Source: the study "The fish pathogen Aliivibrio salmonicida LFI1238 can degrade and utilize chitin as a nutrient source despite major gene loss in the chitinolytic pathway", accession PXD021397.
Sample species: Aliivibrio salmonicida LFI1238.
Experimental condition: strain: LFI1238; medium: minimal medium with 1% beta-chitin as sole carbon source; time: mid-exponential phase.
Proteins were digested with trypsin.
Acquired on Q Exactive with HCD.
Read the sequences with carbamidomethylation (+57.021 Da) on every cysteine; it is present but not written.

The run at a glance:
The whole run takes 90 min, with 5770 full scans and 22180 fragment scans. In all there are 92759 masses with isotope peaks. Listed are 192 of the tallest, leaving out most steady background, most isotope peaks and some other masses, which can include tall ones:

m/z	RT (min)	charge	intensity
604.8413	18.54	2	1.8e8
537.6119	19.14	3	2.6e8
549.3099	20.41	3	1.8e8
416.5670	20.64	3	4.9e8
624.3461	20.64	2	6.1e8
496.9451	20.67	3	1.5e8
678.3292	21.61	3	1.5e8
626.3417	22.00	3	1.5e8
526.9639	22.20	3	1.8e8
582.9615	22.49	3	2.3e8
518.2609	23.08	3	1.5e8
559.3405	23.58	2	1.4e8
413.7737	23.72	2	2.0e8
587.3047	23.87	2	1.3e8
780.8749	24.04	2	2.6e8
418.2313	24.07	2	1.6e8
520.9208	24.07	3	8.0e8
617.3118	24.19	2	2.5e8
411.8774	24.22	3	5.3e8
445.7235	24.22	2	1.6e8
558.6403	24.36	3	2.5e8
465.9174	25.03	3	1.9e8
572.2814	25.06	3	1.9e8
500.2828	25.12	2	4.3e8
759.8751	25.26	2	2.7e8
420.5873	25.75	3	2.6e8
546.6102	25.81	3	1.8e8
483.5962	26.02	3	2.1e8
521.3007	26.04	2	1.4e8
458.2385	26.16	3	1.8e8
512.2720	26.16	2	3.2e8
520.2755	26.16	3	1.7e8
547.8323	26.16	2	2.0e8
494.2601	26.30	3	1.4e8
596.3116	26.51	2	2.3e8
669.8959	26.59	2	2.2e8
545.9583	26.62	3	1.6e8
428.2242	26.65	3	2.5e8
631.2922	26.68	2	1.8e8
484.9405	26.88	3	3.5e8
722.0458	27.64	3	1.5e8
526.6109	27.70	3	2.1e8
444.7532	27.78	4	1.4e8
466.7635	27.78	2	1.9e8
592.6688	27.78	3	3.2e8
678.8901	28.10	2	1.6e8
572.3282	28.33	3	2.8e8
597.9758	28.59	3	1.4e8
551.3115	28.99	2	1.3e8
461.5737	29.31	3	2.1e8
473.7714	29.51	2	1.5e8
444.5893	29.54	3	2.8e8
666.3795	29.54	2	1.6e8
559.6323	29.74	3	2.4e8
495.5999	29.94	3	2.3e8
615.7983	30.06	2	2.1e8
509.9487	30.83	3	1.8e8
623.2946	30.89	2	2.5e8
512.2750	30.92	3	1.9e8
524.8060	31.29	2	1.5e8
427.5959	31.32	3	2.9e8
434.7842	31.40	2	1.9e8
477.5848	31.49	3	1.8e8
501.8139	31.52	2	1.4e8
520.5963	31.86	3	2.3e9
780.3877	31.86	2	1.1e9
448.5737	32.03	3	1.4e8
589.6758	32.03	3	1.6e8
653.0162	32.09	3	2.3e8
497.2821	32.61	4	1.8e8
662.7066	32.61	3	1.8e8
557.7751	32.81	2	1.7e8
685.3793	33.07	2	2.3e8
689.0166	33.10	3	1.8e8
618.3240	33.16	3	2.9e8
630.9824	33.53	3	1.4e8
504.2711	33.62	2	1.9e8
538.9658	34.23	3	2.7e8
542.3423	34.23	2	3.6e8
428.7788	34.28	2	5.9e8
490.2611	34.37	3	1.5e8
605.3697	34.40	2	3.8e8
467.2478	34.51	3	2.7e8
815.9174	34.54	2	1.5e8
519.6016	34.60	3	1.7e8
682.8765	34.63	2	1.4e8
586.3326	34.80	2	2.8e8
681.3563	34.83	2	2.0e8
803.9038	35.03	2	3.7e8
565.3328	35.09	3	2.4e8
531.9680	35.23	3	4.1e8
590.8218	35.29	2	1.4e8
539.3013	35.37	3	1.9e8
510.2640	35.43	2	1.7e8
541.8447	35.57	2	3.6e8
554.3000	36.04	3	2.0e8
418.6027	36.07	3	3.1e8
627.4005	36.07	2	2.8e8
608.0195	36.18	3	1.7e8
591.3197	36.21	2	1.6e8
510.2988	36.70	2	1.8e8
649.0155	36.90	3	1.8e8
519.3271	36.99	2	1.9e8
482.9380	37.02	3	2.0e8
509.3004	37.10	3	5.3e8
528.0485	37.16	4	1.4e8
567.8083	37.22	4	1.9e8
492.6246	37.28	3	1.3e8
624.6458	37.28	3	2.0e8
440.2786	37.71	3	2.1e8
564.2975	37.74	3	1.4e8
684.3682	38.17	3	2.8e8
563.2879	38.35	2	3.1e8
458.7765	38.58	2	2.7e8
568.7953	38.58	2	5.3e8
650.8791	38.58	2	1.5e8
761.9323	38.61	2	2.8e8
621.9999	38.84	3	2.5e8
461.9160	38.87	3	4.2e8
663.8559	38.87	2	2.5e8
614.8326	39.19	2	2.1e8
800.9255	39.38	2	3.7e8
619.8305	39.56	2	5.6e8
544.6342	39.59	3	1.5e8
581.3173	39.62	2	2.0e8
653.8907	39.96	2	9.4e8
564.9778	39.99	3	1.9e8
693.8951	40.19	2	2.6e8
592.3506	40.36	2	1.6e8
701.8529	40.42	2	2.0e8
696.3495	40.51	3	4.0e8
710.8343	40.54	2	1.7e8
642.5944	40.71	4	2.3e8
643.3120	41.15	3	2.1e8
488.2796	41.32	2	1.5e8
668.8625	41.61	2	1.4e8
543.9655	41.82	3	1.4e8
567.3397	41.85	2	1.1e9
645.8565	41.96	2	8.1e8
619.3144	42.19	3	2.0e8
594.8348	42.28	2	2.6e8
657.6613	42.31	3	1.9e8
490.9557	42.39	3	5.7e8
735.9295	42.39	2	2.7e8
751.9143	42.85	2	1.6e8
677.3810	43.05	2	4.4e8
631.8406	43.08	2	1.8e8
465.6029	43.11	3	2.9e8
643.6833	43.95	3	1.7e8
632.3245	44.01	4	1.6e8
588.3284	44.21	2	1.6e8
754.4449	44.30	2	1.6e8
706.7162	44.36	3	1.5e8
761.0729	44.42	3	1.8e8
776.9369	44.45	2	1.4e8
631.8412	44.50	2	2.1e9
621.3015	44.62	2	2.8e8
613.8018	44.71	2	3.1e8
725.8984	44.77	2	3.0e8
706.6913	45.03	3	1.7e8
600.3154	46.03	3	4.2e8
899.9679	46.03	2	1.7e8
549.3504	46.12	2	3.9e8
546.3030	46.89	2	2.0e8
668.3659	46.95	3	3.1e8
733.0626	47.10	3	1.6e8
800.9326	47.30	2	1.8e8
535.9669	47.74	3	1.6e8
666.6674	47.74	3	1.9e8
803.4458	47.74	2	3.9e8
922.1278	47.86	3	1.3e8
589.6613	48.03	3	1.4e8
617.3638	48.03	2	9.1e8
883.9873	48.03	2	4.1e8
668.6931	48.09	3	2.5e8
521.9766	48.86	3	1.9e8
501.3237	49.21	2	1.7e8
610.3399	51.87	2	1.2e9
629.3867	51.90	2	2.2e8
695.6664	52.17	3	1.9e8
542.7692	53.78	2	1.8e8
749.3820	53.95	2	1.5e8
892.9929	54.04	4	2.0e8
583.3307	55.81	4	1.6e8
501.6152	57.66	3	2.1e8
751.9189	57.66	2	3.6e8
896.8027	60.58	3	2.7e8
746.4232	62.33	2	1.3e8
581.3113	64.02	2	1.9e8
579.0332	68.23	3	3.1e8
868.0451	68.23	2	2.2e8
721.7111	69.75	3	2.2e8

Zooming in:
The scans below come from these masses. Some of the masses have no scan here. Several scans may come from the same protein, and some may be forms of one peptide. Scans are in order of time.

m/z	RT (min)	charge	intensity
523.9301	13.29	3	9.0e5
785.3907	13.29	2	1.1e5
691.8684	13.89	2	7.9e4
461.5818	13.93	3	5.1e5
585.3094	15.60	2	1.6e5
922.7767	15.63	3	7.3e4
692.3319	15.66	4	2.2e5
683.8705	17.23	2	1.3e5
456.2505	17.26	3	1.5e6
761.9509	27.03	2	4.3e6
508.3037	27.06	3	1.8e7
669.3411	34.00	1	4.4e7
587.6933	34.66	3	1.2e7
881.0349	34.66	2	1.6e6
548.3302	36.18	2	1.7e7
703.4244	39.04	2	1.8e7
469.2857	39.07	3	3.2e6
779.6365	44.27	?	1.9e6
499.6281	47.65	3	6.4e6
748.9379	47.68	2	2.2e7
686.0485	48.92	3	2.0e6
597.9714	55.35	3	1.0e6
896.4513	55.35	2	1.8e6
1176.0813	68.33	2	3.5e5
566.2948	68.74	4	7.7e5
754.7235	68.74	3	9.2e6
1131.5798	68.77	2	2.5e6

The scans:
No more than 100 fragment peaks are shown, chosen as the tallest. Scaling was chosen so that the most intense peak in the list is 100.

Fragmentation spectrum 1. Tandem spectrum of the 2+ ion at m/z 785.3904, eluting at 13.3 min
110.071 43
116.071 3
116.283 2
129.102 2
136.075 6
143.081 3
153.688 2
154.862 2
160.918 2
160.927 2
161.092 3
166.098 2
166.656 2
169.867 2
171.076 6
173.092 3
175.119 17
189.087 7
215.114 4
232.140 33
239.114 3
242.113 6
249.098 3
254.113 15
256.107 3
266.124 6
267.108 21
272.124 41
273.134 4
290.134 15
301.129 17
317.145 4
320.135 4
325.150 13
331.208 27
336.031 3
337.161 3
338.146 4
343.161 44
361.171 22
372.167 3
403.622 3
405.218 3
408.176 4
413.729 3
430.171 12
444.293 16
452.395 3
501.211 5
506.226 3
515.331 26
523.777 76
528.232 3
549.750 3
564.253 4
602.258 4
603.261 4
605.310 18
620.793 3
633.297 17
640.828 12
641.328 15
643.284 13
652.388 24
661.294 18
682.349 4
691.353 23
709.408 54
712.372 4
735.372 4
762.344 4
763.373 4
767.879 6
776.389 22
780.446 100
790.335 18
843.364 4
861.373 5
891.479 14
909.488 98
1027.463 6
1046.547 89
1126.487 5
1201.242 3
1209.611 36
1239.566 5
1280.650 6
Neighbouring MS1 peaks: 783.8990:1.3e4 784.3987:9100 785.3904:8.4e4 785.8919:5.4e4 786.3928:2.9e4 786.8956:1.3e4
Ranking:
* TSTAYHEAGHAIVGR	99%
Source protein: ATP-dependent zinc metalloprotease FtsH (hflB, B6END6)
Identified fragments:
- imm. H, 110.07
- imm. Y, 136.08
- a2, 161.09
- b2-H2O, 171.08
- int(TA), 173.09
- y1, 175.12
- b2, 189.09
- y2-NH3, 215.11
- y2, 232.14
- int(HE-CO), 239.11
- int(HE-H2O), 249.10
- int(AGH), 266.12
- int(HE), 267.11
- b3-H2O, 272.12
- int(YH-CO), 273.13
- b3, 290.13
- int(YH), 301.13
- int(HEA-H2O), 320.14
- y3, 331.21
- int(AGHA), 337.16
- int(HEA), 338.15
- b4-H2O, 343.16
- b4, 361.17
- int(AYH), 372.17
- int(YHE), 430.17
- y4, 444.29
- int(AYHE), 501.21
- b5-H2O, 506.23
- y5, 515.33
- y10++, 523.78
- b10++, 528.23
- y11++, 605.31
- a6, 633.30
- y12++, 640.83
- y12++ iso1, 641.33
- b6-H2O, 643.28
- y6, 652.39
- b6, 661.29
- y13-H2O++, 682.35
- y13++, 691.35
- y7, 709.41
- a7, 762.34
- prec-H2O++, 776.39
- y8, 780.45
- b7, 790.34
- b8-H2O, 843.36
- b8, 861.37
- y9-H2O, 891.48
- y9, 909.49
- y10, 1046.55
- b11, 1126.49
- y11, 1209.61
- b12, 1239.57
- y12, 1280.65

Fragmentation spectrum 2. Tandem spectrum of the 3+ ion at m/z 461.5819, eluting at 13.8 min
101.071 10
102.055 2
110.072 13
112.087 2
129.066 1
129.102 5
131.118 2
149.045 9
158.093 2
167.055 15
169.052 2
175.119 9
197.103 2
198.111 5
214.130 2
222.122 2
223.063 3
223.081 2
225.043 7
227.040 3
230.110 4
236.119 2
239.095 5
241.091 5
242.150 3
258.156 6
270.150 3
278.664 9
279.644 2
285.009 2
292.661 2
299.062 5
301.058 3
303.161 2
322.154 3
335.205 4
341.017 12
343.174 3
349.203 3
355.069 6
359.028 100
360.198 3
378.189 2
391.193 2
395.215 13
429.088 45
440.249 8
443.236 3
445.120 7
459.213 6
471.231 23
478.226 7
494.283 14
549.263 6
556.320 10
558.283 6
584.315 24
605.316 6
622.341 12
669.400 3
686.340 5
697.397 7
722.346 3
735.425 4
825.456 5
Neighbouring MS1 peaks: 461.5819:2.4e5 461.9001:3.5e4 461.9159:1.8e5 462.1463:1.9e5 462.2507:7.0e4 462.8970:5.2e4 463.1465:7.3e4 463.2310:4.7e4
Ranking:
* GREQILQVHM[Oxidation]R	99%
Source protein: ATP-dependent zinc metalloprotease FtsH (hflB, B6END6)
Identified fragments:
- imm. Q, 101.07
- imm. E, 102.06
- imm. H, 110.07
- imm. R-NH3, 112.09
- y1-NH3, 158.09
- y1, 175.12
- b2-NH3, 197.10
- y3-CH4SO++, 198.11
- b2, 214.13
- y3++, 230.11
- b4++, 236.12
- y2-CH4SO, 258.16
- y4++, 279.64
- b5++, 292.66
- y2, 322.15
- b3, 343.17
- b6++, 349.20
- y3-CH4SO, 395.22
- prec-CH4SO+++, 440.25
- a4, 443.24
- y3, 459.21
- b4, 471.23
- y4-CH4SO, 494.28
- a5, 556.32
- y4, 558.28
- b5, 584.32
- y5-CH4SO, 622.34
- a6, 669.40
- y5, 686.34
- b6, 697.40
- y6-CH4SO, 735.43
- b7, 825.46

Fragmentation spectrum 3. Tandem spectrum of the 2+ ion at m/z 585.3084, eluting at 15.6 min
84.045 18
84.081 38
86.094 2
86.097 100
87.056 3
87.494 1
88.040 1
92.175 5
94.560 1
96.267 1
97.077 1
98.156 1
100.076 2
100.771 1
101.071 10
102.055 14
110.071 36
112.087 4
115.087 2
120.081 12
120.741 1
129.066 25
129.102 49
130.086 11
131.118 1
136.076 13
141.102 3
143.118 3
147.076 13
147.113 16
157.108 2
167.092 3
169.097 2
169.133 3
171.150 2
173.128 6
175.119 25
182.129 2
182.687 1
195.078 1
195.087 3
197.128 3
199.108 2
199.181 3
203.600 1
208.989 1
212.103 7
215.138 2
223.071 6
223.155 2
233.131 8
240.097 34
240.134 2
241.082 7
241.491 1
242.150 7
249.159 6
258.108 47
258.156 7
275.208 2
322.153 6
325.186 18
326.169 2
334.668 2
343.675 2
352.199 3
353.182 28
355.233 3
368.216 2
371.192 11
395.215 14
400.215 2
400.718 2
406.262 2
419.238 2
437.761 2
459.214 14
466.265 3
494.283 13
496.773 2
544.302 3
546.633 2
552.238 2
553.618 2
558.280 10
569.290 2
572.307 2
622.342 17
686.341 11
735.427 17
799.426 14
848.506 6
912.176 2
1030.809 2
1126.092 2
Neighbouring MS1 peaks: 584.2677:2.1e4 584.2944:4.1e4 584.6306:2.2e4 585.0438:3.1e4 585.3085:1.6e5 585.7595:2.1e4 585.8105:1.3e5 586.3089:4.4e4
Relative to scan 2, this peptide measures about 213.12 Da lighter. Shared peaks include that scan's y1, y2, y3, y4 and y5. Shifted by that mass: scan 2's b4 to 258.11 (b2 here), b5 to 371.19 (b3 here).
Ranking:
* EQILQVHM[Oxidation]R	99%
Source protein: ATP-dependent zinc metalloprotease FtsH (hflB, B6END6)
Identified fragments:
- imm. E-H2O, 84.05
- imm. L/I, 86.10
- imm. Q, 101.07
- a1, 102.06
- imm. H, 110.07
- imm. R-NH3, 112.09
- y1-H2O, 157.11
- y1, 175.12
- b2-H2O, 240.10
- b2-NH3, 241.08
- int(QI), 242.15
- b2, 258.11
- y2-CH4SO, 258.16
- y2, 322.15
- y5++, 343.68
- b3-H2O, 353.18
- int(QIL), 355.23
- y6-CH4SO++, 368.22
- b3, 371.19
- y3-CH4SO, 395.22
- y6++, 400.22
- y6++ iso1, 400.72
- y3, 459.21
- b4-H2O, 466.27
- y4-CH4SO, 494.28
- y4, 558.28
- y5-CH4SO, 622.34
- y5, 686.34
- y6-CH4SO, 735.43
- y6, 799.43
- y7-CH4SO, 848.51

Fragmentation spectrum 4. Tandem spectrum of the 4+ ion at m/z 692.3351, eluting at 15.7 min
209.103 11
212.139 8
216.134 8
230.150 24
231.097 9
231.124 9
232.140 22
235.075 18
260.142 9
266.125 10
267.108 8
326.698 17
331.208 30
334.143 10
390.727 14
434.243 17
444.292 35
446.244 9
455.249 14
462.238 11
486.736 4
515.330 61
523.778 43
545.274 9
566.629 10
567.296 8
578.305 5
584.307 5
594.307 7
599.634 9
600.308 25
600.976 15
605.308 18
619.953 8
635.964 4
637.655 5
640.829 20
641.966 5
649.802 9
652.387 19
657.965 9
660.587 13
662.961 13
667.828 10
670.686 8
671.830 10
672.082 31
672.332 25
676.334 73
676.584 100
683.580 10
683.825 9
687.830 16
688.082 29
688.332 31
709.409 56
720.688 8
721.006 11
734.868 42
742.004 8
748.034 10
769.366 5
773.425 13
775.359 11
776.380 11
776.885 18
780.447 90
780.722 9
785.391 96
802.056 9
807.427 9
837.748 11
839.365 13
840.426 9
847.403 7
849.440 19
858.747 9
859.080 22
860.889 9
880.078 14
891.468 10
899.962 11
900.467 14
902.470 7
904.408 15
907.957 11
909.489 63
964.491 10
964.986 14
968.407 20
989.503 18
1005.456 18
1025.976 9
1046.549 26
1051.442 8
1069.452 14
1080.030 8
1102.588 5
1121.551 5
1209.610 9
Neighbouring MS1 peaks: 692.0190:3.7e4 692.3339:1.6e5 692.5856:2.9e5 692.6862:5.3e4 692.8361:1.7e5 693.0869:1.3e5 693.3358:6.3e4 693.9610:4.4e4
Against scan 1, the neutral mass is about 1196.55 Da heavier. Shared peaks include scan 1's y7, y8, y9, y10, y10++, y11, y11++ and y12++.
Ranking:
* KSM[Oxidation]VM[Oxidation]TEETKTSTAYHEAGHAIVGR	99%
Source protein: ATP-dependent zinc metalloprotease FtsH (hflB, B6END6)
Identified fragments:
- int(HA), 209.10
- int(TK-H2O), 212.14
- b2, 216.13
- int(TK), 230.15
- int(TE), 231.10
- y2, 232.14
- int(SM[Oxidation]), 235.08
- int(AGH), 266.13
- int(HE), 267.11
- y6++, 326.70
- y3, 331.21
- int(SM[Oxidation]V), 334.14
- y8++, 390.73
- a4, 434.24
- y4, 444.29
- y9-H2O++, 446.24
- y9++, 455.25
- b4, 462.24
- y5, 515.33
- y10++, 523.78
- b5-CH4SO, 545.27
- y16+++, 566.63
- y17+++, 600.31
- y11++, 605.31
- b16+++, 619.95
- y12++, 640.83
- b11++, 649.80
- y6, 652.39
- b17+++, 662.96
- prec-CH4SO++++, 676.33
- prec-CH4SO++++ iso1, 676.58
- prec-H2O++++, 687.83
- prec-NH3++++, 688.08
- prec-NH3++++ iso1, 688.33
- y7, 709.41
- y14++, 734.87
- b7-CH4SO, 775.36
- y15-H2O++, 776.38
- y15-NH3++, 776.89
- y8, 780.45
- y15++, 785.39
- y22+++, 802.06
- b7, 839.37
- y16-H2O++, 840.43
- y16++, 849.44
- b15++, 860.89
- y24+++, 880.08
- y17++, 899.96
- y17++ iso1, 900.47
- b8-CH4SO, 904.41
- y9, 909.49
- y18++, 964.49
- y18++ iso1, 964.99
- b8, 968.41
- b9-CH4SO, 1005.46
- y10, 1046.55
- b9-H2O, 1051.44
- b9, 1069.45
- y11, 1209.61
Probably co-isolated: MKHTVEVM[Oxidation]ISEQEVNKR (3+, m/z 692.02): b2 260.14, y6 773.43, y7 902.47, y8 989.50, y9 1102.59

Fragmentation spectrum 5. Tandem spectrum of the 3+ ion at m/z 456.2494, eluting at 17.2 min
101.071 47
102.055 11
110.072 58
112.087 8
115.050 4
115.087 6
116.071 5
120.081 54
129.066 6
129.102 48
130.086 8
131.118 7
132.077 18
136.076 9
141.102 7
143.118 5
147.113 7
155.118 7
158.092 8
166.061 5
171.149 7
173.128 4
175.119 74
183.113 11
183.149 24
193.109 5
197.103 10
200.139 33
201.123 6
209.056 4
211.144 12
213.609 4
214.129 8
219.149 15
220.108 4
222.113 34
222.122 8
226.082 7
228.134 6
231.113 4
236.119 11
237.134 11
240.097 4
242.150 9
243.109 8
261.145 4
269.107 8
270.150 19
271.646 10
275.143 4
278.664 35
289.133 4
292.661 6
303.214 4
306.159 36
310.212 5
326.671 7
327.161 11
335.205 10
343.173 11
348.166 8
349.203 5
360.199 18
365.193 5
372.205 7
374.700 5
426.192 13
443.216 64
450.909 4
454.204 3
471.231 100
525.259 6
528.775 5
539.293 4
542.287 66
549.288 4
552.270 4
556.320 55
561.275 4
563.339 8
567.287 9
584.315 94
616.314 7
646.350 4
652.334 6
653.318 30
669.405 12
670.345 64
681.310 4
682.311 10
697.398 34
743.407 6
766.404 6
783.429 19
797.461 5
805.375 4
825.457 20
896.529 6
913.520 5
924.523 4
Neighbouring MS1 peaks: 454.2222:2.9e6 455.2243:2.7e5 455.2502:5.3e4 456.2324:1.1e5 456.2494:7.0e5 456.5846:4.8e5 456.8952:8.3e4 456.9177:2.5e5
Against scan 2, the neutral mass is about 16.00 Da lighter. Shared peaks include that scan's b4, b4++, b5, b5++, b6, b6++, b7 and y1. Shifted by that mass, divided by the ion's charge: scan 2's y2 to 306.16, y3 to 443.22, y3++ to 222.11, y4 to 542.29, y4++ to 271.65.
Ranking:
* GREQILQVHMR	99%
Source protein: ATP-dependent zinc metalloprotease FtsH (hflB, B6END6)
Identified fragments:
- imm. Q, 101.07
- imm. E, 102.06
- imm. H, 110.07
- imm. R-NH3, 112.09
- y1-NH3, 158.09
- y1, 175.12
- b2-NH3, 197.10
- int(QV-CO), 200.14
- b2, 214.13
- y3++, 222.11
- int(QV), 228.13
- b4++, 236.12
- int(VH), 237.13
- int(QI), 242.15
- int(HM), 269.11
- y4++, 271.65
- y2-NH3, 289.13
- b5++, 292.66
- y2, 306.16
- y5-NH3++, 327.16
- b3, 343.17
- b6++, 349.20
- int(QVH), 365.19
- y3-NH3, 426.19
- y3, 443.22
- b4-NH3, 454.20
- b4, 471.23
- y4-NH3, 525.26
- y4, 542.29
- a5, 556.32
- b5-NH3, 567.29
- b5, 584.32
- y10-H2O++, 646.35
- y5-NH3, 653.32
- a6, 669.41
- y5, 670.35
- b6, 697.40
- y6-NH3, 766.40
- y6, 783.43
- a7, 797.46
- b7, 825.46
- a8, 896.53
- b8, 924.52

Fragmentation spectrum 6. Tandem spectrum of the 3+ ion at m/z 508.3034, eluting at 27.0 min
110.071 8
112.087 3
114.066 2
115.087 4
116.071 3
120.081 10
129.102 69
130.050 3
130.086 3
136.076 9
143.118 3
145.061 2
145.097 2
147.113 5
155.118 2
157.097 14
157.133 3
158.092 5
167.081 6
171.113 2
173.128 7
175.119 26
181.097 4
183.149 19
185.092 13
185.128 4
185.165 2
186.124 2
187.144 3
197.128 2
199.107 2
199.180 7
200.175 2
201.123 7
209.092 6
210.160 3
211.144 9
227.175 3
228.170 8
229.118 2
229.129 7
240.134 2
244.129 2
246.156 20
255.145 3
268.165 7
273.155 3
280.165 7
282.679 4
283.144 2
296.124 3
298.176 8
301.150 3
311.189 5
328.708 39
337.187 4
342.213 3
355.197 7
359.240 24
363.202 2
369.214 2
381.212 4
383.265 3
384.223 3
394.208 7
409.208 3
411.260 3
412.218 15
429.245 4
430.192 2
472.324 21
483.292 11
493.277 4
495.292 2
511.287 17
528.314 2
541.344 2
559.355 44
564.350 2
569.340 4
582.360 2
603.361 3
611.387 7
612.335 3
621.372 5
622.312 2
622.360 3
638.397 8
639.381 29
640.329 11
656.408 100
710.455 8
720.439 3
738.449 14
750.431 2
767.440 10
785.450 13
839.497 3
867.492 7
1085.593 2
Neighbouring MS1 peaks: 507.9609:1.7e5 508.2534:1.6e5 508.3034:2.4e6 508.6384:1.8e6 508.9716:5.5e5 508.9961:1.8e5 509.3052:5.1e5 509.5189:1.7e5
Ranking:
* KVPLGSGVEPSLIAR	99%
Source protein: ATP-dependent zinc metalloprotease FtsH (hflB, B6END6)
Identified fragments:
- imm. R-NH3, 112.09
- int(GV-CO), 129.10
- int(LG-CO), 143.12
- int(GS), 145.06
- int(GV), 157.10
- int(IA-CO), 157.13
- y1-NH3, 158.09
- int(PS-H2O), 167.08
- int(LG), 171.11
- int(SL-CO), 173.13
- y1, 175.12
- int(PS), 185.09
- int(IA), 185.13
- int(VP), 197.13
- int(LI-CO), 199.18
- a2, 200.18
- int(SL), 201.12
- b2-H2O, 210.16
- b2-NH3, 211.14
- int(LI), 227.18
- b2, 228.17
- int(VE), 229.12
- y2-NH3, 229.13
- int(SGV), 244.13
- y2, 246.16
- int(PLG), 268.17
- int(PSL-H2O), 280.17
- b6-H2O++, 282.68
- int(PSL), 298.18
- int(GSGV), 301.15
- b7-H2O++, 311.19
- y6++, 328.71
- y3-NH3, 342.21
- int(PLGS), 355.20
- y3, 359.24
- y7-H2O++, 384.22
- int(PSLI), 411.26
- int(PLGSG), 412.22
- y4, 472.32
- int(PLGSGV), 511.29
- y5-H2O, 541.34
- y5, 559.36
- b6-H2O, 564.35
- b6, 582.36
- a7, 611.39
- b7-H2O, 621.37
- b7-NH3, 622.36
- y6-H2O, 638.40
- b7, 639.38
- y6, 656.41
- a8, 710.46
- b8-H2O, 720.44
- b8, 738.45
- y7-H2O, 767.44
- y7, 785.45
- a9, 839.50
- b9, 867.49
- y11, 1085.59

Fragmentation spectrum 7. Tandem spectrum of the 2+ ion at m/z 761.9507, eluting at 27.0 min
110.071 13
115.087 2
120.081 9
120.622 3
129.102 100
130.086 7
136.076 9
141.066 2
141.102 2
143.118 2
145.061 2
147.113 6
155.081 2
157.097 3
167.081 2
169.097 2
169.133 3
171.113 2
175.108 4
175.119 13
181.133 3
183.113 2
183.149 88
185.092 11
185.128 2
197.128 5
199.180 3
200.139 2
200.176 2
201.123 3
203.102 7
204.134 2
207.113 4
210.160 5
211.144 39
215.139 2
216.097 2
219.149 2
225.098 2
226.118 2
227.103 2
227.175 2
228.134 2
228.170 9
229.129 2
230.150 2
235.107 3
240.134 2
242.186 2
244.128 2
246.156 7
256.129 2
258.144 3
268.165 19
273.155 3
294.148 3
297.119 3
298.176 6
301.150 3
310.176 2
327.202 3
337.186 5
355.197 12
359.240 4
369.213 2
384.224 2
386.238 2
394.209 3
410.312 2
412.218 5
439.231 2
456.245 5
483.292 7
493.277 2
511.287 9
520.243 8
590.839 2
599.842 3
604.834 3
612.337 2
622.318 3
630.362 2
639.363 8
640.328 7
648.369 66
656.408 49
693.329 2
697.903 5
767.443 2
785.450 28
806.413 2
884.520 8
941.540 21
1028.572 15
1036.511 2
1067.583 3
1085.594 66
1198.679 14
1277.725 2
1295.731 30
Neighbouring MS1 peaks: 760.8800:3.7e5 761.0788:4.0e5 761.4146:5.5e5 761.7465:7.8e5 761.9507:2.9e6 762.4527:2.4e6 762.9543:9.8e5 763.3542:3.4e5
Same neutral mass as scan 6, at another charge and at about the same time. Shared peaks include that scan's b2, y1, y2, y3, y6, y7 and y11.
Ranking:
* KVPLGSGVEPSLIAR	99%
Source protein: ATP-dependent zinc metalloprotease FtsH (hflB, B6END6)
Identified fragments:
- int(GV-CO), 129.10
- int(LG-CO), 143.12
- int(GS), 145.06
- int(GV), 157.10
- int(PS-H2O), 167.08
- int(VP-CO), 169.13
- int(LG), 171.11
- y1, 175.12
- int(SL-H2O), 183.11
- int(PS), 185.09
- int(IA), 185.13
- int(VP), 197.13
- int(LI-CO), 199.18
- a2, 200.18
- int(SL), 201.12
- b2-H2O, 210.16
- b2-NH3, 211.14
- int(SGV-H2O), 226.12
- int(EP), 227.10
- int(LI), 227.18
- b2, 228.17
- y2-NH3, 229.13
- int(LGS-H2O), 240.13
- int(SGV), 244.13
- y2, 246.16
- int(LGS), 258.14
- int(PLG), 268.17
- int(PSL), 298.18
- int(GSGV), 301.15
- int(PLGS), 355.20
- y3, 359.24
- y7-H2O++, 384.22
- int(PLGSG), 412.22
- int(PLGSGV), 511.29
- y12-H2O++, 590.84
- y12++, 599.84
- y13-H2O++, 639.36
- y13++, 648.37
- y6, 656.41
- y14++, 697.90
- y7-H2O, 767.44
- y7, 785.45
- y8, 884.52
- y9, 941.54
- y10, 1028.57
- y11-H2O, 1067.58
- y11, 1085.59
- y12, 1198.68
- y13, 1295.73

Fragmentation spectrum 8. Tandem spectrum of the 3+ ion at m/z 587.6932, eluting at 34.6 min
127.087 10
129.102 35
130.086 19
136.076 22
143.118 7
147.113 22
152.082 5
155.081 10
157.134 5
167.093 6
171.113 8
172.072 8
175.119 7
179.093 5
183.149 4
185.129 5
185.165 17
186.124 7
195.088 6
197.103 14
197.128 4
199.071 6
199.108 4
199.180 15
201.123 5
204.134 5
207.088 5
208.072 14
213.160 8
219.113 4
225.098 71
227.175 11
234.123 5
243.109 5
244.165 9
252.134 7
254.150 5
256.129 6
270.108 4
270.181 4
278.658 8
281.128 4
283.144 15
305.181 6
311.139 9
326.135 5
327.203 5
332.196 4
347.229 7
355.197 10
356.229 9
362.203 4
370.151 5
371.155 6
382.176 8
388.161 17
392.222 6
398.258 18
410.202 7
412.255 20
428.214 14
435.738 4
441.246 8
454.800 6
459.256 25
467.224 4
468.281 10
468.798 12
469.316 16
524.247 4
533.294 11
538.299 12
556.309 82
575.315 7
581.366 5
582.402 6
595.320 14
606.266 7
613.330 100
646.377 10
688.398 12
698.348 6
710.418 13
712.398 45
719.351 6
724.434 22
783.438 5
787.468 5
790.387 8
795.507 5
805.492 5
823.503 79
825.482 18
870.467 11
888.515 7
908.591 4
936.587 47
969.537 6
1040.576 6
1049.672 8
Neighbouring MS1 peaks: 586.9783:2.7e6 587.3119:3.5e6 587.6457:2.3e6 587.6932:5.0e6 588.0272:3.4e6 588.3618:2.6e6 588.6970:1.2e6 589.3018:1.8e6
Ranking:
* LGGKIPTGVLLVGPPGTGK	99%
Source protein: ATP-dependent zinc metalloprotease FtsH (hflB, B6END6)
Identified fragments:
- int(GP-CO), 127.09
- y1-H2O, 129.10
- y1-NH3, 130.09
- a2, 143.12
- y1, 147.11
- int(GP), 155.08
- b2, 171.11
- int(VL-CO), 185.17
- y2-H2O, 186.12
- int(PT), 199.11
- int(LL-CO), 199.18
- y2, 204.13
- int(VL), 213.16
- int(LL), 227.18
- int(GPP), 252.13
- int(VGP), 254.15
- int(PTG), 256.13
- int(GVL), 270.18
- y6++, 278.66
- y3, 305.18
- int(PTGV), 355.20
- b4, 356.23
- y4, 362.20
- int(PPGTG), 410.20
- b9++, 412.26
- y5-H2O, 441.25
- y5, 459.26
- int(PTGVL), 468.28
- b10++, 468.80
- b5, 469.32
- y6-H2O, 538.30
- y6, 556.31
- int(PTGVLL), 581.37
- y7-H2O, 595.32
- y7, 613.33
- y8, 712.40
- b8, 724.43
- y17-NH3++, 787.47
- a9, 795.51
- b9-H2O, 805.49
- b9, 823.50
- y9, 825.48
- a10, 908.59
- b10, 936.59
- b11, 1049.67
Probably co-isolated: SHYFALAVSHLADSIK (3+, m/z 586.98): b2 225.10, y3 347.23, b3 388.16, y5 533.29, b5 606.27, y6 646.38, b6 719.35, y7 783.44, b7 790.39, y8 870.47, y9 969.54, y10 1040.58

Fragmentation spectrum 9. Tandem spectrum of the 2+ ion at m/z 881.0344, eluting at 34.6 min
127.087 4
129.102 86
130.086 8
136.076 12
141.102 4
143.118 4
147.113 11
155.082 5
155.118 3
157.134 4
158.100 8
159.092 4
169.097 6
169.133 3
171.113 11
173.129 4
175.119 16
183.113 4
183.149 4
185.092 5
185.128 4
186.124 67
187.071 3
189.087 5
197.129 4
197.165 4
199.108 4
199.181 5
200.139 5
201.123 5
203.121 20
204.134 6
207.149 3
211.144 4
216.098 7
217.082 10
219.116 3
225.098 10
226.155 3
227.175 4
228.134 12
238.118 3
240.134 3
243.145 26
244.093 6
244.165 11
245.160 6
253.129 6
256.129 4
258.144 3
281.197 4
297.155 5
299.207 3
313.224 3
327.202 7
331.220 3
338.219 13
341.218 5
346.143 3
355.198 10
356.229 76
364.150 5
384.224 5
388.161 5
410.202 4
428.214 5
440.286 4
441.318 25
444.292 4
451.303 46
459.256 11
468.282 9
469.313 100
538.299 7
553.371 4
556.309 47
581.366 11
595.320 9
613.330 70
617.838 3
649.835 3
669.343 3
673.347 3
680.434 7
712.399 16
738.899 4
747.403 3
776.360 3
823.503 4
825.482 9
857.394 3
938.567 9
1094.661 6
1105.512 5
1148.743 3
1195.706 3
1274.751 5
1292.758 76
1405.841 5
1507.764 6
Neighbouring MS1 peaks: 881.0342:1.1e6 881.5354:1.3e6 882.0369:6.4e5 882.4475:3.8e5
Same neutral mass as scan 8, in a different charge state and at about the same time. Shared peaks include that scan's b9, y1, y2, y5, y6, y7, y8 and y9.
Ranking:
* LGGKIPTGVLLVGPPGTGK	99%
Source protein: ATP-dependent zinc metalloprotease FtsH (hflB, B6END6)
Identified fragments:
- int(GP-CO), 127.09
- y1-H2O, 129.10
- y1-NH3, 130.09
- a2, 143.12
- y1, 147.11
- int(GP), 155.08
- b2, 171.11
- int(IP-CO), 183.15
- y2-H2O, 186.12
- int(PT), 199.11
- int(LL-CO), 199.18
- a3, 200.14
- y2, 204.13
- int(IP), 211.14
- int(GTG), 216.10
- int(LL), 227.18
- b3, 228.13
- int(PTG-H2O), 238.12
- int(TGV-H2O), 240.13
- int(GGK), 243.15
- int(PTG), 256.13
- int(TGV), 258.14
- int(GKI), 299.21
- b4-H2O, 338.22
- int(PTGV), 355.20
- b4, 356.23
- int(PPGTG), 410.20
- int(KIPT), 440.29
- a5, 441.32
- b5-H2O, 451.30
- y5, 459.26
- int(PTGVL), 468.28
- b5, 469.31
- y6-H2O, 538.30
- y6, 556.31
- int(PTGVLL), 581.37
- y7-H2O, 595.32
- y7, 613.33
- y8, 712.40
- b9, 823.50
- y9, 825.48
- y10, 938.57
- y12, 1094.66
- b12, 1148.74
- y13, 1195.71
- y14-H2O, 1274.75
- y14, 1292.76
- y15, 1405.84

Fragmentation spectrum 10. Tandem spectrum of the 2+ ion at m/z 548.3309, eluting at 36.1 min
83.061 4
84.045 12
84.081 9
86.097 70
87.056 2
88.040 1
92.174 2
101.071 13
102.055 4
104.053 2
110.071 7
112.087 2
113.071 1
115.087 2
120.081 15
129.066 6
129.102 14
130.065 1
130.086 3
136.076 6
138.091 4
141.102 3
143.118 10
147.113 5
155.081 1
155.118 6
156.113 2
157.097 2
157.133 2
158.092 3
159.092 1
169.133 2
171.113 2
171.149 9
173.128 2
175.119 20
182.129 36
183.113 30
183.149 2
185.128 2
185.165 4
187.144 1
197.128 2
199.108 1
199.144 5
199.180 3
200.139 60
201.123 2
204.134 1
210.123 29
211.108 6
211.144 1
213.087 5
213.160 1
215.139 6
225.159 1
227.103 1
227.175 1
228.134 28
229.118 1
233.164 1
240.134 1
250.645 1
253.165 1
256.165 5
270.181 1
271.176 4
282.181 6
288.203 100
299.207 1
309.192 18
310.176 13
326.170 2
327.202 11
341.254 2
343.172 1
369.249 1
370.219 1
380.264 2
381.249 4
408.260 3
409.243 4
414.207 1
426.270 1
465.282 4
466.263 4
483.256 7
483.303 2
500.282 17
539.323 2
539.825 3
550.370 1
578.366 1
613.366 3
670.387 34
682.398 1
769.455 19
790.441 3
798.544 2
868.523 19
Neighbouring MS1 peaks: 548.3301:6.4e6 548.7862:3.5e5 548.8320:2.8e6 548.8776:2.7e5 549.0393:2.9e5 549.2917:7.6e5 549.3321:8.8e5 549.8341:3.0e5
Ranking:
* QVVVGLPDIR	99%
Source protein: ATP-dependent zinc metalloprotease FtsH (hflB, B6END6)
Identified fragments:
- imm. Q-NH3, 84.05
- imm. L/I, 86.10
- imm. D, 88.04
- a1, 101.07
- imm. R-NH3, 112.09
- int(VG-CO), 129.10
- int(GL-CO), 143.12
- int(VG), 157.10
- y1-NH3, 158.09
- int(GL), 171.11
- int(VV-CO), 171.15
- y1, 175.12
- int(LP-CO), 183.15
- int(VV), 199.14
- a2, 200.14
- int(DI-CO), 201.12
- b2-H2O, 210.12
- b2-NH3, 211.11
- int(LP), 211.14
- int(PD), 213.09
- b2, 228.13
- int(DI), 229.12
- int(VVG), 256.17
- int(VGL), 270.18
- y2-NH3, 271.18
- y2, 288.20
- a3, 299.21
- b3-H2O, 309.19
- b3-NH3, 310.18
- int(LPD), 326.17
- b3, 327.20
- int(VVGL), 369.25
- b4-H2O, 408.26
- b4-NH3, 409.24
- b4, 426.27
- b5-H2O, 465.28
- b5-NH3, 466.26
- y4-NH3, 483.26
- y4, 500.28
- prec-H2O++, 539.32
- prec-H2O++ iso1, 539.83
- b6-H2O, 578.37
- y5, 613.37
- y6, 670.39
- y7, 769.46
- b8-H2O, 790.44
- y8, 868.52

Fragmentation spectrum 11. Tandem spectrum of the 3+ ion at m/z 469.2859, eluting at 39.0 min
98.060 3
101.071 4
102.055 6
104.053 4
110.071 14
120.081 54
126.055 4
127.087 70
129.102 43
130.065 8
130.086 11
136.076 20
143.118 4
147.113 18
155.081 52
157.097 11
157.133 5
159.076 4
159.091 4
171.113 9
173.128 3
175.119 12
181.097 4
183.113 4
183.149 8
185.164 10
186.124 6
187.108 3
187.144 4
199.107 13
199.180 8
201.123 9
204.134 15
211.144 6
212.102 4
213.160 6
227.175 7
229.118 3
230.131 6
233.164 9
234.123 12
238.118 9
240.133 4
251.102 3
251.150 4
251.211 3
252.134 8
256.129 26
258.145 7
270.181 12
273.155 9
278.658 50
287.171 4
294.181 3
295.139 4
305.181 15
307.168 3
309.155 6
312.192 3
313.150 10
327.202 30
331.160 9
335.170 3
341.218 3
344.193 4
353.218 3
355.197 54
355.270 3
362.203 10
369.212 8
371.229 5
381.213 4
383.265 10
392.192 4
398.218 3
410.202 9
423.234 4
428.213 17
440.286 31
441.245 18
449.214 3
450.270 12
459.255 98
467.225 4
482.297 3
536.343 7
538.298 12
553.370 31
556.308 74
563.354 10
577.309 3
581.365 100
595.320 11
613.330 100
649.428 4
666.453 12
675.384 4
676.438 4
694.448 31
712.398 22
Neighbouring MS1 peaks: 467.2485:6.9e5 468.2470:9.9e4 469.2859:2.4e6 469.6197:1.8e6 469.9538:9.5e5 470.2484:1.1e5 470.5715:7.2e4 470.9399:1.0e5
Relative to scan 9, this peptide measures about 355.22 Da lighter. The peaks in common include scan 9's y1, y2, y5, y6, y7 and y8.
Ranking:
* IPTGVLLVGPPGTGK	99%
Source protein: ATP-dependent zinc metalloprotease FtsH (hflB, B6END6)
Identified fragments:
- int(GP-CO), 127.09
- y1-H2O, 129.10
- y1-NH3, 130.09
- y1, 147.11
- int(GP), 155.08
- int(GV), 157.10
- int(TG), 159.08
- int(PT-CO), 171.11
- int(PT-H2O), 181.10
- a2, 183.15
- int(VL-CO), 185.16
- y2-H2O, 186.12
- y2-NH3, 187.11
- int(PT), 199.11
- int(LL-CO), 199.18
- y2, 204.13
- b2, 211.14
- int(VL), 213.16
- int(LL), 227.18
- y5++, 230.13
- int(PTG-H2O), 238.12
- int(TGV-H2O), 240.13
- int(GPP), 252.13
- int(PTG), 256.13
- int(TGV), 258.15
- int(GVL), 270.18
- y6++, 278.66
- y3-H2O, 287.17
- b3-H2O, 294.18
- y3, 305.18
- y7++, 307.17
- int(GPPG), 309.16
- b3, 312.19
- int(PGTG), 313.15
- a4, 341.22
- y4-H2O, 344.19
- int(PTGV), 355.20
- y4, 362.20
- b4, 369.21
- int(TGVL), 371.23
- int(GVLL), 383.27
- int(PPGTG), 410.20
- y5-H2O, 441.25
- b5-H2O, 450.27
- y5, 459.26
- y6-H2O, 538.30
- a6, 553.37
- y6, 556.31
- b6-H2O, 563.35
- b6, 581.37
- y7-H2O, 595.32
- y7, 613.33
- a7, 666.45
- b7-H2O, 676.44
- b7, 694.45
- y8, 712.40

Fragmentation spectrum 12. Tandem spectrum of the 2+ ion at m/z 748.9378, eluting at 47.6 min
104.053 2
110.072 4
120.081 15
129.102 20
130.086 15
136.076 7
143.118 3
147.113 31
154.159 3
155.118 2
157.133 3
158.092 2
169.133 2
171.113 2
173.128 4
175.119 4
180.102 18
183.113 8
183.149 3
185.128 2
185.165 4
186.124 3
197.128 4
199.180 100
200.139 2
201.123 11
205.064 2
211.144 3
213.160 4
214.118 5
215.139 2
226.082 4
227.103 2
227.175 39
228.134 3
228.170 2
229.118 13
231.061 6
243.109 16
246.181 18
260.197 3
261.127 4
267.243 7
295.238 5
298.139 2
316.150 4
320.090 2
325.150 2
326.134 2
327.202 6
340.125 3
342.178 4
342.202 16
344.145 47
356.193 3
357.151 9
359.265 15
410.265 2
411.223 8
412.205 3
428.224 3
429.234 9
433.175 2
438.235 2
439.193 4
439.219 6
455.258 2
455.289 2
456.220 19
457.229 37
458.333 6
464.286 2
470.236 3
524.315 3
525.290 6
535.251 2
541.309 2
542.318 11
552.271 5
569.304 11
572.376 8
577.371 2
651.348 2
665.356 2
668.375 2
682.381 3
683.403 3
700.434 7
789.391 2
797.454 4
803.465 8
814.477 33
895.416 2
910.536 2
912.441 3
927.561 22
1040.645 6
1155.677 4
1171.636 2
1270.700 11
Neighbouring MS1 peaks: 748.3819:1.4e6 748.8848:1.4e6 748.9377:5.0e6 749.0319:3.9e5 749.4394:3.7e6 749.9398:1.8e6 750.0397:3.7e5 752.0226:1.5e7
Ranking:
* LLDDLINQNVIVK	99%
Source protein: ATP-dependent zinc metalloprotease FtsH (hflB, B6END6)
Identified fragments:
- y1-H2O, 129.10
- y1-NH3, 130.09
- y1, 147.11
- int(VI-CO), 185.17
- int(NV-CO), 186.12
- a2, 199.18
- int(IN-CO), 200.14
- int(LD-CO), 201.12
- int(VI), 213.16
- int(NV), 214.12
- b2, 227.18
- int(IN), 228.13
- y2-H2O, 228.17
- int(LD), 229.12
- int(DD), 231.06
- int(NQ), 243.11
- y2, 246.18
- int(NVI), 327.20
- int(QNV), 342.18
- b3, 342.20
- int(LDD), 344.15
- int(INQ), 356.19
- int(NQN), 357.15
- y3, 359.27
- a4, 429.23
- b4-H2O, 439.22
- int(QNVI), 455.26
- int(NQNV), 456.22
- b4, 457.23
- y4, 458.33
- y8++, 464.29
- int(INQN), 470.24
- y5, 572.38
- b6, 683.40
- y6, 700.43
- y7, 814.48
- y8-NH3, 910.54
- y8, 927.56
- y9, 1040.65
- y10, 1155.68
- y11, 1270.70

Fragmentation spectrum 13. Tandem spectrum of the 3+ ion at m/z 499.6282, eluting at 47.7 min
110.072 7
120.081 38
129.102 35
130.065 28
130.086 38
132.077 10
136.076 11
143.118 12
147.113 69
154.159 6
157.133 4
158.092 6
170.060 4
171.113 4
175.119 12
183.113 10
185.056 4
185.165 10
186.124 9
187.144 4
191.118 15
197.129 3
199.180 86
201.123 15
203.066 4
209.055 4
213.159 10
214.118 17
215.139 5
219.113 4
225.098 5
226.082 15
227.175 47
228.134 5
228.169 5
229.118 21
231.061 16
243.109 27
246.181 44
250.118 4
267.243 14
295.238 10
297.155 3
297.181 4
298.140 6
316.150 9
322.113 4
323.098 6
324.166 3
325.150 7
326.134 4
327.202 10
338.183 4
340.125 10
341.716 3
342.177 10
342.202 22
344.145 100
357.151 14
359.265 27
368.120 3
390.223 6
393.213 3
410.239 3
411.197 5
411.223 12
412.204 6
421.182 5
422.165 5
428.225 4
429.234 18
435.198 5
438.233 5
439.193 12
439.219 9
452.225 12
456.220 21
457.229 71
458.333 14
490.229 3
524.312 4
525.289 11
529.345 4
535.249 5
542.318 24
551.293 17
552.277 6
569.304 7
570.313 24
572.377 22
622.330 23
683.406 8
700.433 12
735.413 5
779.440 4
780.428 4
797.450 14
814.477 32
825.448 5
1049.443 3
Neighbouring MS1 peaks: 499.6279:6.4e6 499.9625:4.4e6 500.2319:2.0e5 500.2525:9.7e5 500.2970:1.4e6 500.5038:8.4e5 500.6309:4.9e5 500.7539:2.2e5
The same neutral mass as scan 12, at another charge and at about the same time. Shared peaks include that scan's b4, y1, y2, y3, y4, y5, y6 and y7.
Ranking:
* LLDDLINQNVIVK	99%
Source protein: ATP-dependent zinc metalloprotease FtsH (hflB, B6END6)
Identified fragments:
- y1-H2O, 129.10
- y1-NH3, 130.09
- y1, 147.11
- a2, 199.18
- b2, 227.18
- y2-H2O, 228.17
- y2, 246.18
- int(NVI), 327.20
- int(QNV), 342.18
- b3, 342.20
- int(LDD), 344.15
- int(NQN), 357.15
- y3, 359.27
- a4, 429.23
- b4-H2O, 439.22
- int(NQNV), 456.22
- b4, 457.23
- y4, 458.33
- a5, 542.32
- b5, 570.31
- y5, 572.38
- y6, 700.43
- y7, 814.48
Probably co-isolated: AFYDHWATGLTLAVNYR (4+, m/z 500.25): y1 175.12, b2 219.11, y2 338.18, y3 452.23, y4 551.29, y5 622.33, y6 735.41, b9 1049.44

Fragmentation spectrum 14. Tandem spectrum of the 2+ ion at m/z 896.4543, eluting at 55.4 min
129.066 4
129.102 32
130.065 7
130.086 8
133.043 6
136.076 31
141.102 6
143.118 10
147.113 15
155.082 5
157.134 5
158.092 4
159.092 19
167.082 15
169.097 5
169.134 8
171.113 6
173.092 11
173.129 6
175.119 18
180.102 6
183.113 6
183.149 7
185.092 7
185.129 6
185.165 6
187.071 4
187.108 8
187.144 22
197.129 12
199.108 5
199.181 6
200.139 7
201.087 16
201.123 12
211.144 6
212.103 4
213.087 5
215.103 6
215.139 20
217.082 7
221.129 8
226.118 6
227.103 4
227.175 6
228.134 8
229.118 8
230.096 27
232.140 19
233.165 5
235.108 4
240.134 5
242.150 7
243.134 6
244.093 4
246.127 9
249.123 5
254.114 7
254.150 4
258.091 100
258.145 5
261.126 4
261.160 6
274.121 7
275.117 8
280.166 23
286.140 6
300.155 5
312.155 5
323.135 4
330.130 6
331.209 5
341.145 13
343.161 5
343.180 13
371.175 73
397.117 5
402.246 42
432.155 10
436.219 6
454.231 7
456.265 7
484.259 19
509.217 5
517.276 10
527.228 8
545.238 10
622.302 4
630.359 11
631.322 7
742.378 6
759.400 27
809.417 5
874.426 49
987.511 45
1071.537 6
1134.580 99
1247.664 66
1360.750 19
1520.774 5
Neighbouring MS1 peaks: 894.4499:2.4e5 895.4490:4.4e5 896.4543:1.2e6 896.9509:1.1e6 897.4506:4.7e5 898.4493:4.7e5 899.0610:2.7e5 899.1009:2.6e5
Ranking:
* SSPCIIFIDEIDAVGR	99%
Source protein: ATP-dependent zinc metalloprotease FtsH (hflB, B6END6)
Identified fragments:
- imm. C(cam), 133.04
- y1-NH3, 158.09
- y1, 175.12
- int(AVG), 228.13
- y2, 232.14
- b3-H2O, 254.11
- int(DAV), 286.14
- int(IDA), 300.16
- y3, 331.21
- int(DAVG), 343.16
- int(PCI), 371.18
- y4, 402.25
- b4, 432.16
- int(PCII), 484.26
- y5, 517.28
- b5-H2O, 527.23
- b5, 545.24
- y6, 630.36
- y7-NH3, 742.38
- y7, 759.40
- y14++, 809.42
- y8, 874.43
- y9, 987.51
- y10, 1134.58
- y11, 1247.66
- y12, 1360.75
- y13, 1520.77

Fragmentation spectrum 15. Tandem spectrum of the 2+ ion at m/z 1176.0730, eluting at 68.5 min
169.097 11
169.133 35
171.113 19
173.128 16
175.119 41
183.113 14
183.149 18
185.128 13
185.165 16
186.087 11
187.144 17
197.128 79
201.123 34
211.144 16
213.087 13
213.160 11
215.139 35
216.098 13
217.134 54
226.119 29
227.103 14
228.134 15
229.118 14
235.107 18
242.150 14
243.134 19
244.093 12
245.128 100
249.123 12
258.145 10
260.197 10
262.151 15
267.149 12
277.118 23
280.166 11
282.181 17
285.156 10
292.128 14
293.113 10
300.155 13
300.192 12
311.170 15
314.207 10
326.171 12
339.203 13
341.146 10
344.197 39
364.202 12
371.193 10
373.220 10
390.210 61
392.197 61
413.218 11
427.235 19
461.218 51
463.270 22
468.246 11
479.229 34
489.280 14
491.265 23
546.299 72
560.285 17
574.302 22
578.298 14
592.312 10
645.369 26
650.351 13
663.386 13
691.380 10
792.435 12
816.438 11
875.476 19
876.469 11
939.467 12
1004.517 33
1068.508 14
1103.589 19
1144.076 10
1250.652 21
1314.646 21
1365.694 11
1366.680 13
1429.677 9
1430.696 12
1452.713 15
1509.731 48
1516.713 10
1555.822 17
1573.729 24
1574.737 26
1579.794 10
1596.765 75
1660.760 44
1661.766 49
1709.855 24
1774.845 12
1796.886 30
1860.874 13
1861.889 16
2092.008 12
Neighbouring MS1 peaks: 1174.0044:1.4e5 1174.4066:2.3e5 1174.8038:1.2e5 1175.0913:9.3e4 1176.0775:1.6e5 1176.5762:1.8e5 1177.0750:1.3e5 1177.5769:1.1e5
Ranking:
* VPFFSISGSDFVEM[Oxidation]FVGVGASR	99%
Source protein: ATP-dependent zinc metalloprotease FtsH (hflB, B6END6)
Identified fragments:
- a2, 169.13
- y1, 175.12
- b2, 197.13
- int(GAS), 216.10
- int(VGA), 228.13
- y2-NH3, 245.13
- int(ISG), 258.15
- y2, 262.15
- int(GVGA), 285.16
- b3, 344.20
- y4, 390.21
- int(PFF), 392.20
- a4, 463.27
- int(PFFS), 479.23
- y5, 489.28
- b4, 491.27
- y6, 546.30
- b5-H2O, 560.29
- b5, 578.30
- int(PFFSI), 592.31
- y7, 645.37
- a6, 663.39
- b6, 691.38
- y8, 792.44
- y9-CH4SO, 875.48
- y9, 939.47
- y10-CH4SO, 1004.52
- y10, 1068.51
- y11-CH4SO, 1103.59
- prec-CH4SO++, 1144.08
- y12-CH4SO, 1250.65
- y12, 1314.65
- y13, 1429.68
- y14-CH4SO, 1452.71
- y15-CH4SO, 1509.73
- y14, 1516.71
- y15, 1573.73
- y15 iso1, 1574.74
- y16-CH4SO, 1596.77
- y16, 1660.76
- y16 iso1, 1661.77
- y17-CH4SO, 1709.86
- y18-CH4SO, 1796.89
- y18, 1860.87
- y18 iso1, 1861.89

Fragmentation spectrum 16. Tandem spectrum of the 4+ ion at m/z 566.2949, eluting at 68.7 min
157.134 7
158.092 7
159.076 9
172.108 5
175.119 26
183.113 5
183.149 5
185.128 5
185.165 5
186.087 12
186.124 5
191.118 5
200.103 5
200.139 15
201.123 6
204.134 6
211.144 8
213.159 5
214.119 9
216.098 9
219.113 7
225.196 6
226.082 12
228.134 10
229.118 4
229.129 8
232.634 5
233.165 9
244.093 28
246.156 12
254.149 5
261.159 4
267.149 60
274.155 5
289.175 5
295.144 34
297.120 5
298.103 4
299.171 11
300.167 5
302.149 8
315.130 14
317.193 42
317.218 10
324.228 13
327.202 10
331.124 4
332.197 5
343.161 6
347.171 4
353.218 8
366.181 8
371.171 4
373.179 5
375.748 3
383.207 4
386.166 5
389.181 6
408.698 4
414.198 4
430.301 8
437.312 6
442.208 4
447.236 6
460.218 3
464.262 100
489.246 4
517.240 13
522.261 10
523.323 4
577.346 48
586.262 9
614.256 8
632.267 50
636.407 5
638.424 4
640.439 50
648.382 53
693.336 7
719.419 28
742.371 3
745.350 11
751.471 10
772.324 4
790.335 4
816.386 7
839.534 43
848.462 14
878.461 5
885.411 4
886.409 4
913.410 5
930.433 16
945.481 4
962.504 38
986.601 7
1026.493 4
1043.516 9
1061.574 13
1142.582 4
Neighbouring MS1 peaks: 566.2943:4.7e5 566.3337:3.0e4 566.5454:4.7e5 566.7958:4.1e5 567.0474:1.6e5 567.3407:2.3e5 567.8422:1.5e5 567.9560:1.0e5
Ranking:
* GTPGFSGADLANLVNEAALFAAR	99%
Source protein: ATP-dependent zinc metalloprotease FtsH (hflB, B6END6)
Identified fragments:
- int(LA-CO), 157.13
- y1-NH3, 158.09
- b2, 159.08
- y1, 175.12
- int(LA), 185.13
- int(LV-CO), 185.17
- int(AN), 186.09
- int(VN-CO), 186.12
- int(FA-CO), 191.12
- int(DL-CO), 201.12
- int(LV), 213.16
- int(VN), 214.12
- int(SGA), 216.10
- int(FA), 219.11
- int(NE-H2O), 226.08
- a3, 228.13
- int(DL), 229.12
- y2-NH3, 229.13
- y4++, 232.63
- int(LF-CO), 233.17
- int(NE), 244.09
- y2, 246.16
- int(LF), 261.16
- y5++, 289.18
- int(NEA-H2O), 297.12
- int(LAN), 299.17
- y3-NH3, 300.17
- int(PGF), 302.15
- int(NEA), 315.13
- y3, 317.19
- int(NLV), 327.20
- int(SGAD), 331.12
- int(ALF), 332.20
- int(VNE), 343.16
- int(NEAA), 386.17
- int(PGFS), 389.18
- int(DLAN), 414.20
- b5-H2O, 442.21
- y4-NH3, 447.24
- b5, 460.22
- y4, 464.26
- int(PGFSGA), 517.24
- y5, 577.35
- b7-H2O, 586.26
- y6, 648.38
- y7, 719.42
- b9-H2O, 772.32
- b9, 790.34
- y8, 848.46
- b10-H2O, 885.41
- b10-H2O iso1, 886.41
- y9-NH3, 945.48
- y9, 962.50
- y10, 1061.57

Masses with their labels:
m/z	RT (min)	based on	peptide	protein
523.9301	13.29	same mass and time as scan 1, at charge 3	TSTAYHEAGHAIVGR	hflB
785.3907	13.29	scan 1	TSTAYHEAGHAIVGR	hflB
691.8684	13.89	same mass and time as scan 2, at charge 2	GREQILQVHM[Oxidation]R	hflB
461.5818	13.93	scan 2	GREQILQVHM[Oxidation]R	hflB
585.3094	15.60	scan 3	EQILQVHM[Oxidation]R	hflB
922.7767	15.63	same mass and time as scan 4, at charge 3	KSM[Oxidation]VM[Oxidation]TEETKTSTAYHEAGHAIVGR	hflB
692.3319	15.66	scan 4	KSM[Oxidation]VM[Oxidation]TEETKTSTAYHEAGHAIVGR	hflB
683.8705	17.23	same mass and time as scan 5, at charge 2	GREQILQVHMR	hflB
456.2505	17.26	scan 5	GREQILQVHMR	hflB
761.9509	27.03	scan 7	KVPLGSGVEPSLIAR	hflB
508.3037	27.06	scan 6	KVPLGSGVEPSLIAR	hflB
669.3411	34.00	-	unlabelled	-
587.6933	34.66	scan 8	LGGKIPTGVLLVGPPGTGK	hflB
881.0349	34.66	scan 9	LGGKIPTGVLLVGPPGTGK	hflB
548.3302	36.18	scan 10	QVVVGLPDIR	hflB
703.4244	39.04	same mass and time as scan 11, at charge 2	IPTGVLLVGPPGTGK	hflB
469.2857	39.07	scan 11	IPTGVLLVGPPGTGK	hflB
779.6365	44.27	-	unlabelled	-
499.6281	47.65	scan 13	LLDDLINQNVIVK	hflB
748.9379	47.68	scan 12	LLDDLINQNVIVK	hflB
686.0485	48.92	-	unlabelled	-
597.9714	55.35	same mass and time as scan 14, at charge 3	SSPCIIFIDEIDAVGR	hflB
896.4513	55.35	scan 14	SSPCIIFIDEIDAVGR	hflB
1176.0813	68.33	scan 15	VPFFSISGSDFVEM[Oxidation]FVGVGASR	hflB
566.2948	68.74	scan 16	GTPGFSGADLANLVNEAALFAAR	hflB
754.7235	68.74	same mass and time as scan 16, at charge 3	GTPGFSGADLANLVNEAALFAAR	hflB
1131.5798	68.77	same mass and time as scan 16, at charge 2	GTPGFSGADLANLVNEAALFAAR	hflB

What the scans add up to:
- Scans 1, 2, 3, 4, 5, 6, 7, 8, 9, 10, 11, 12, 13, 14, 15 and 16: 12 peptides of ATP-dependent zinc metalloprotease FtsH (hflB, B6END6). These scans cover residues 78-90, 181-199, 212-233, 244-259, 317-375 and 400-424 of its 660 residues.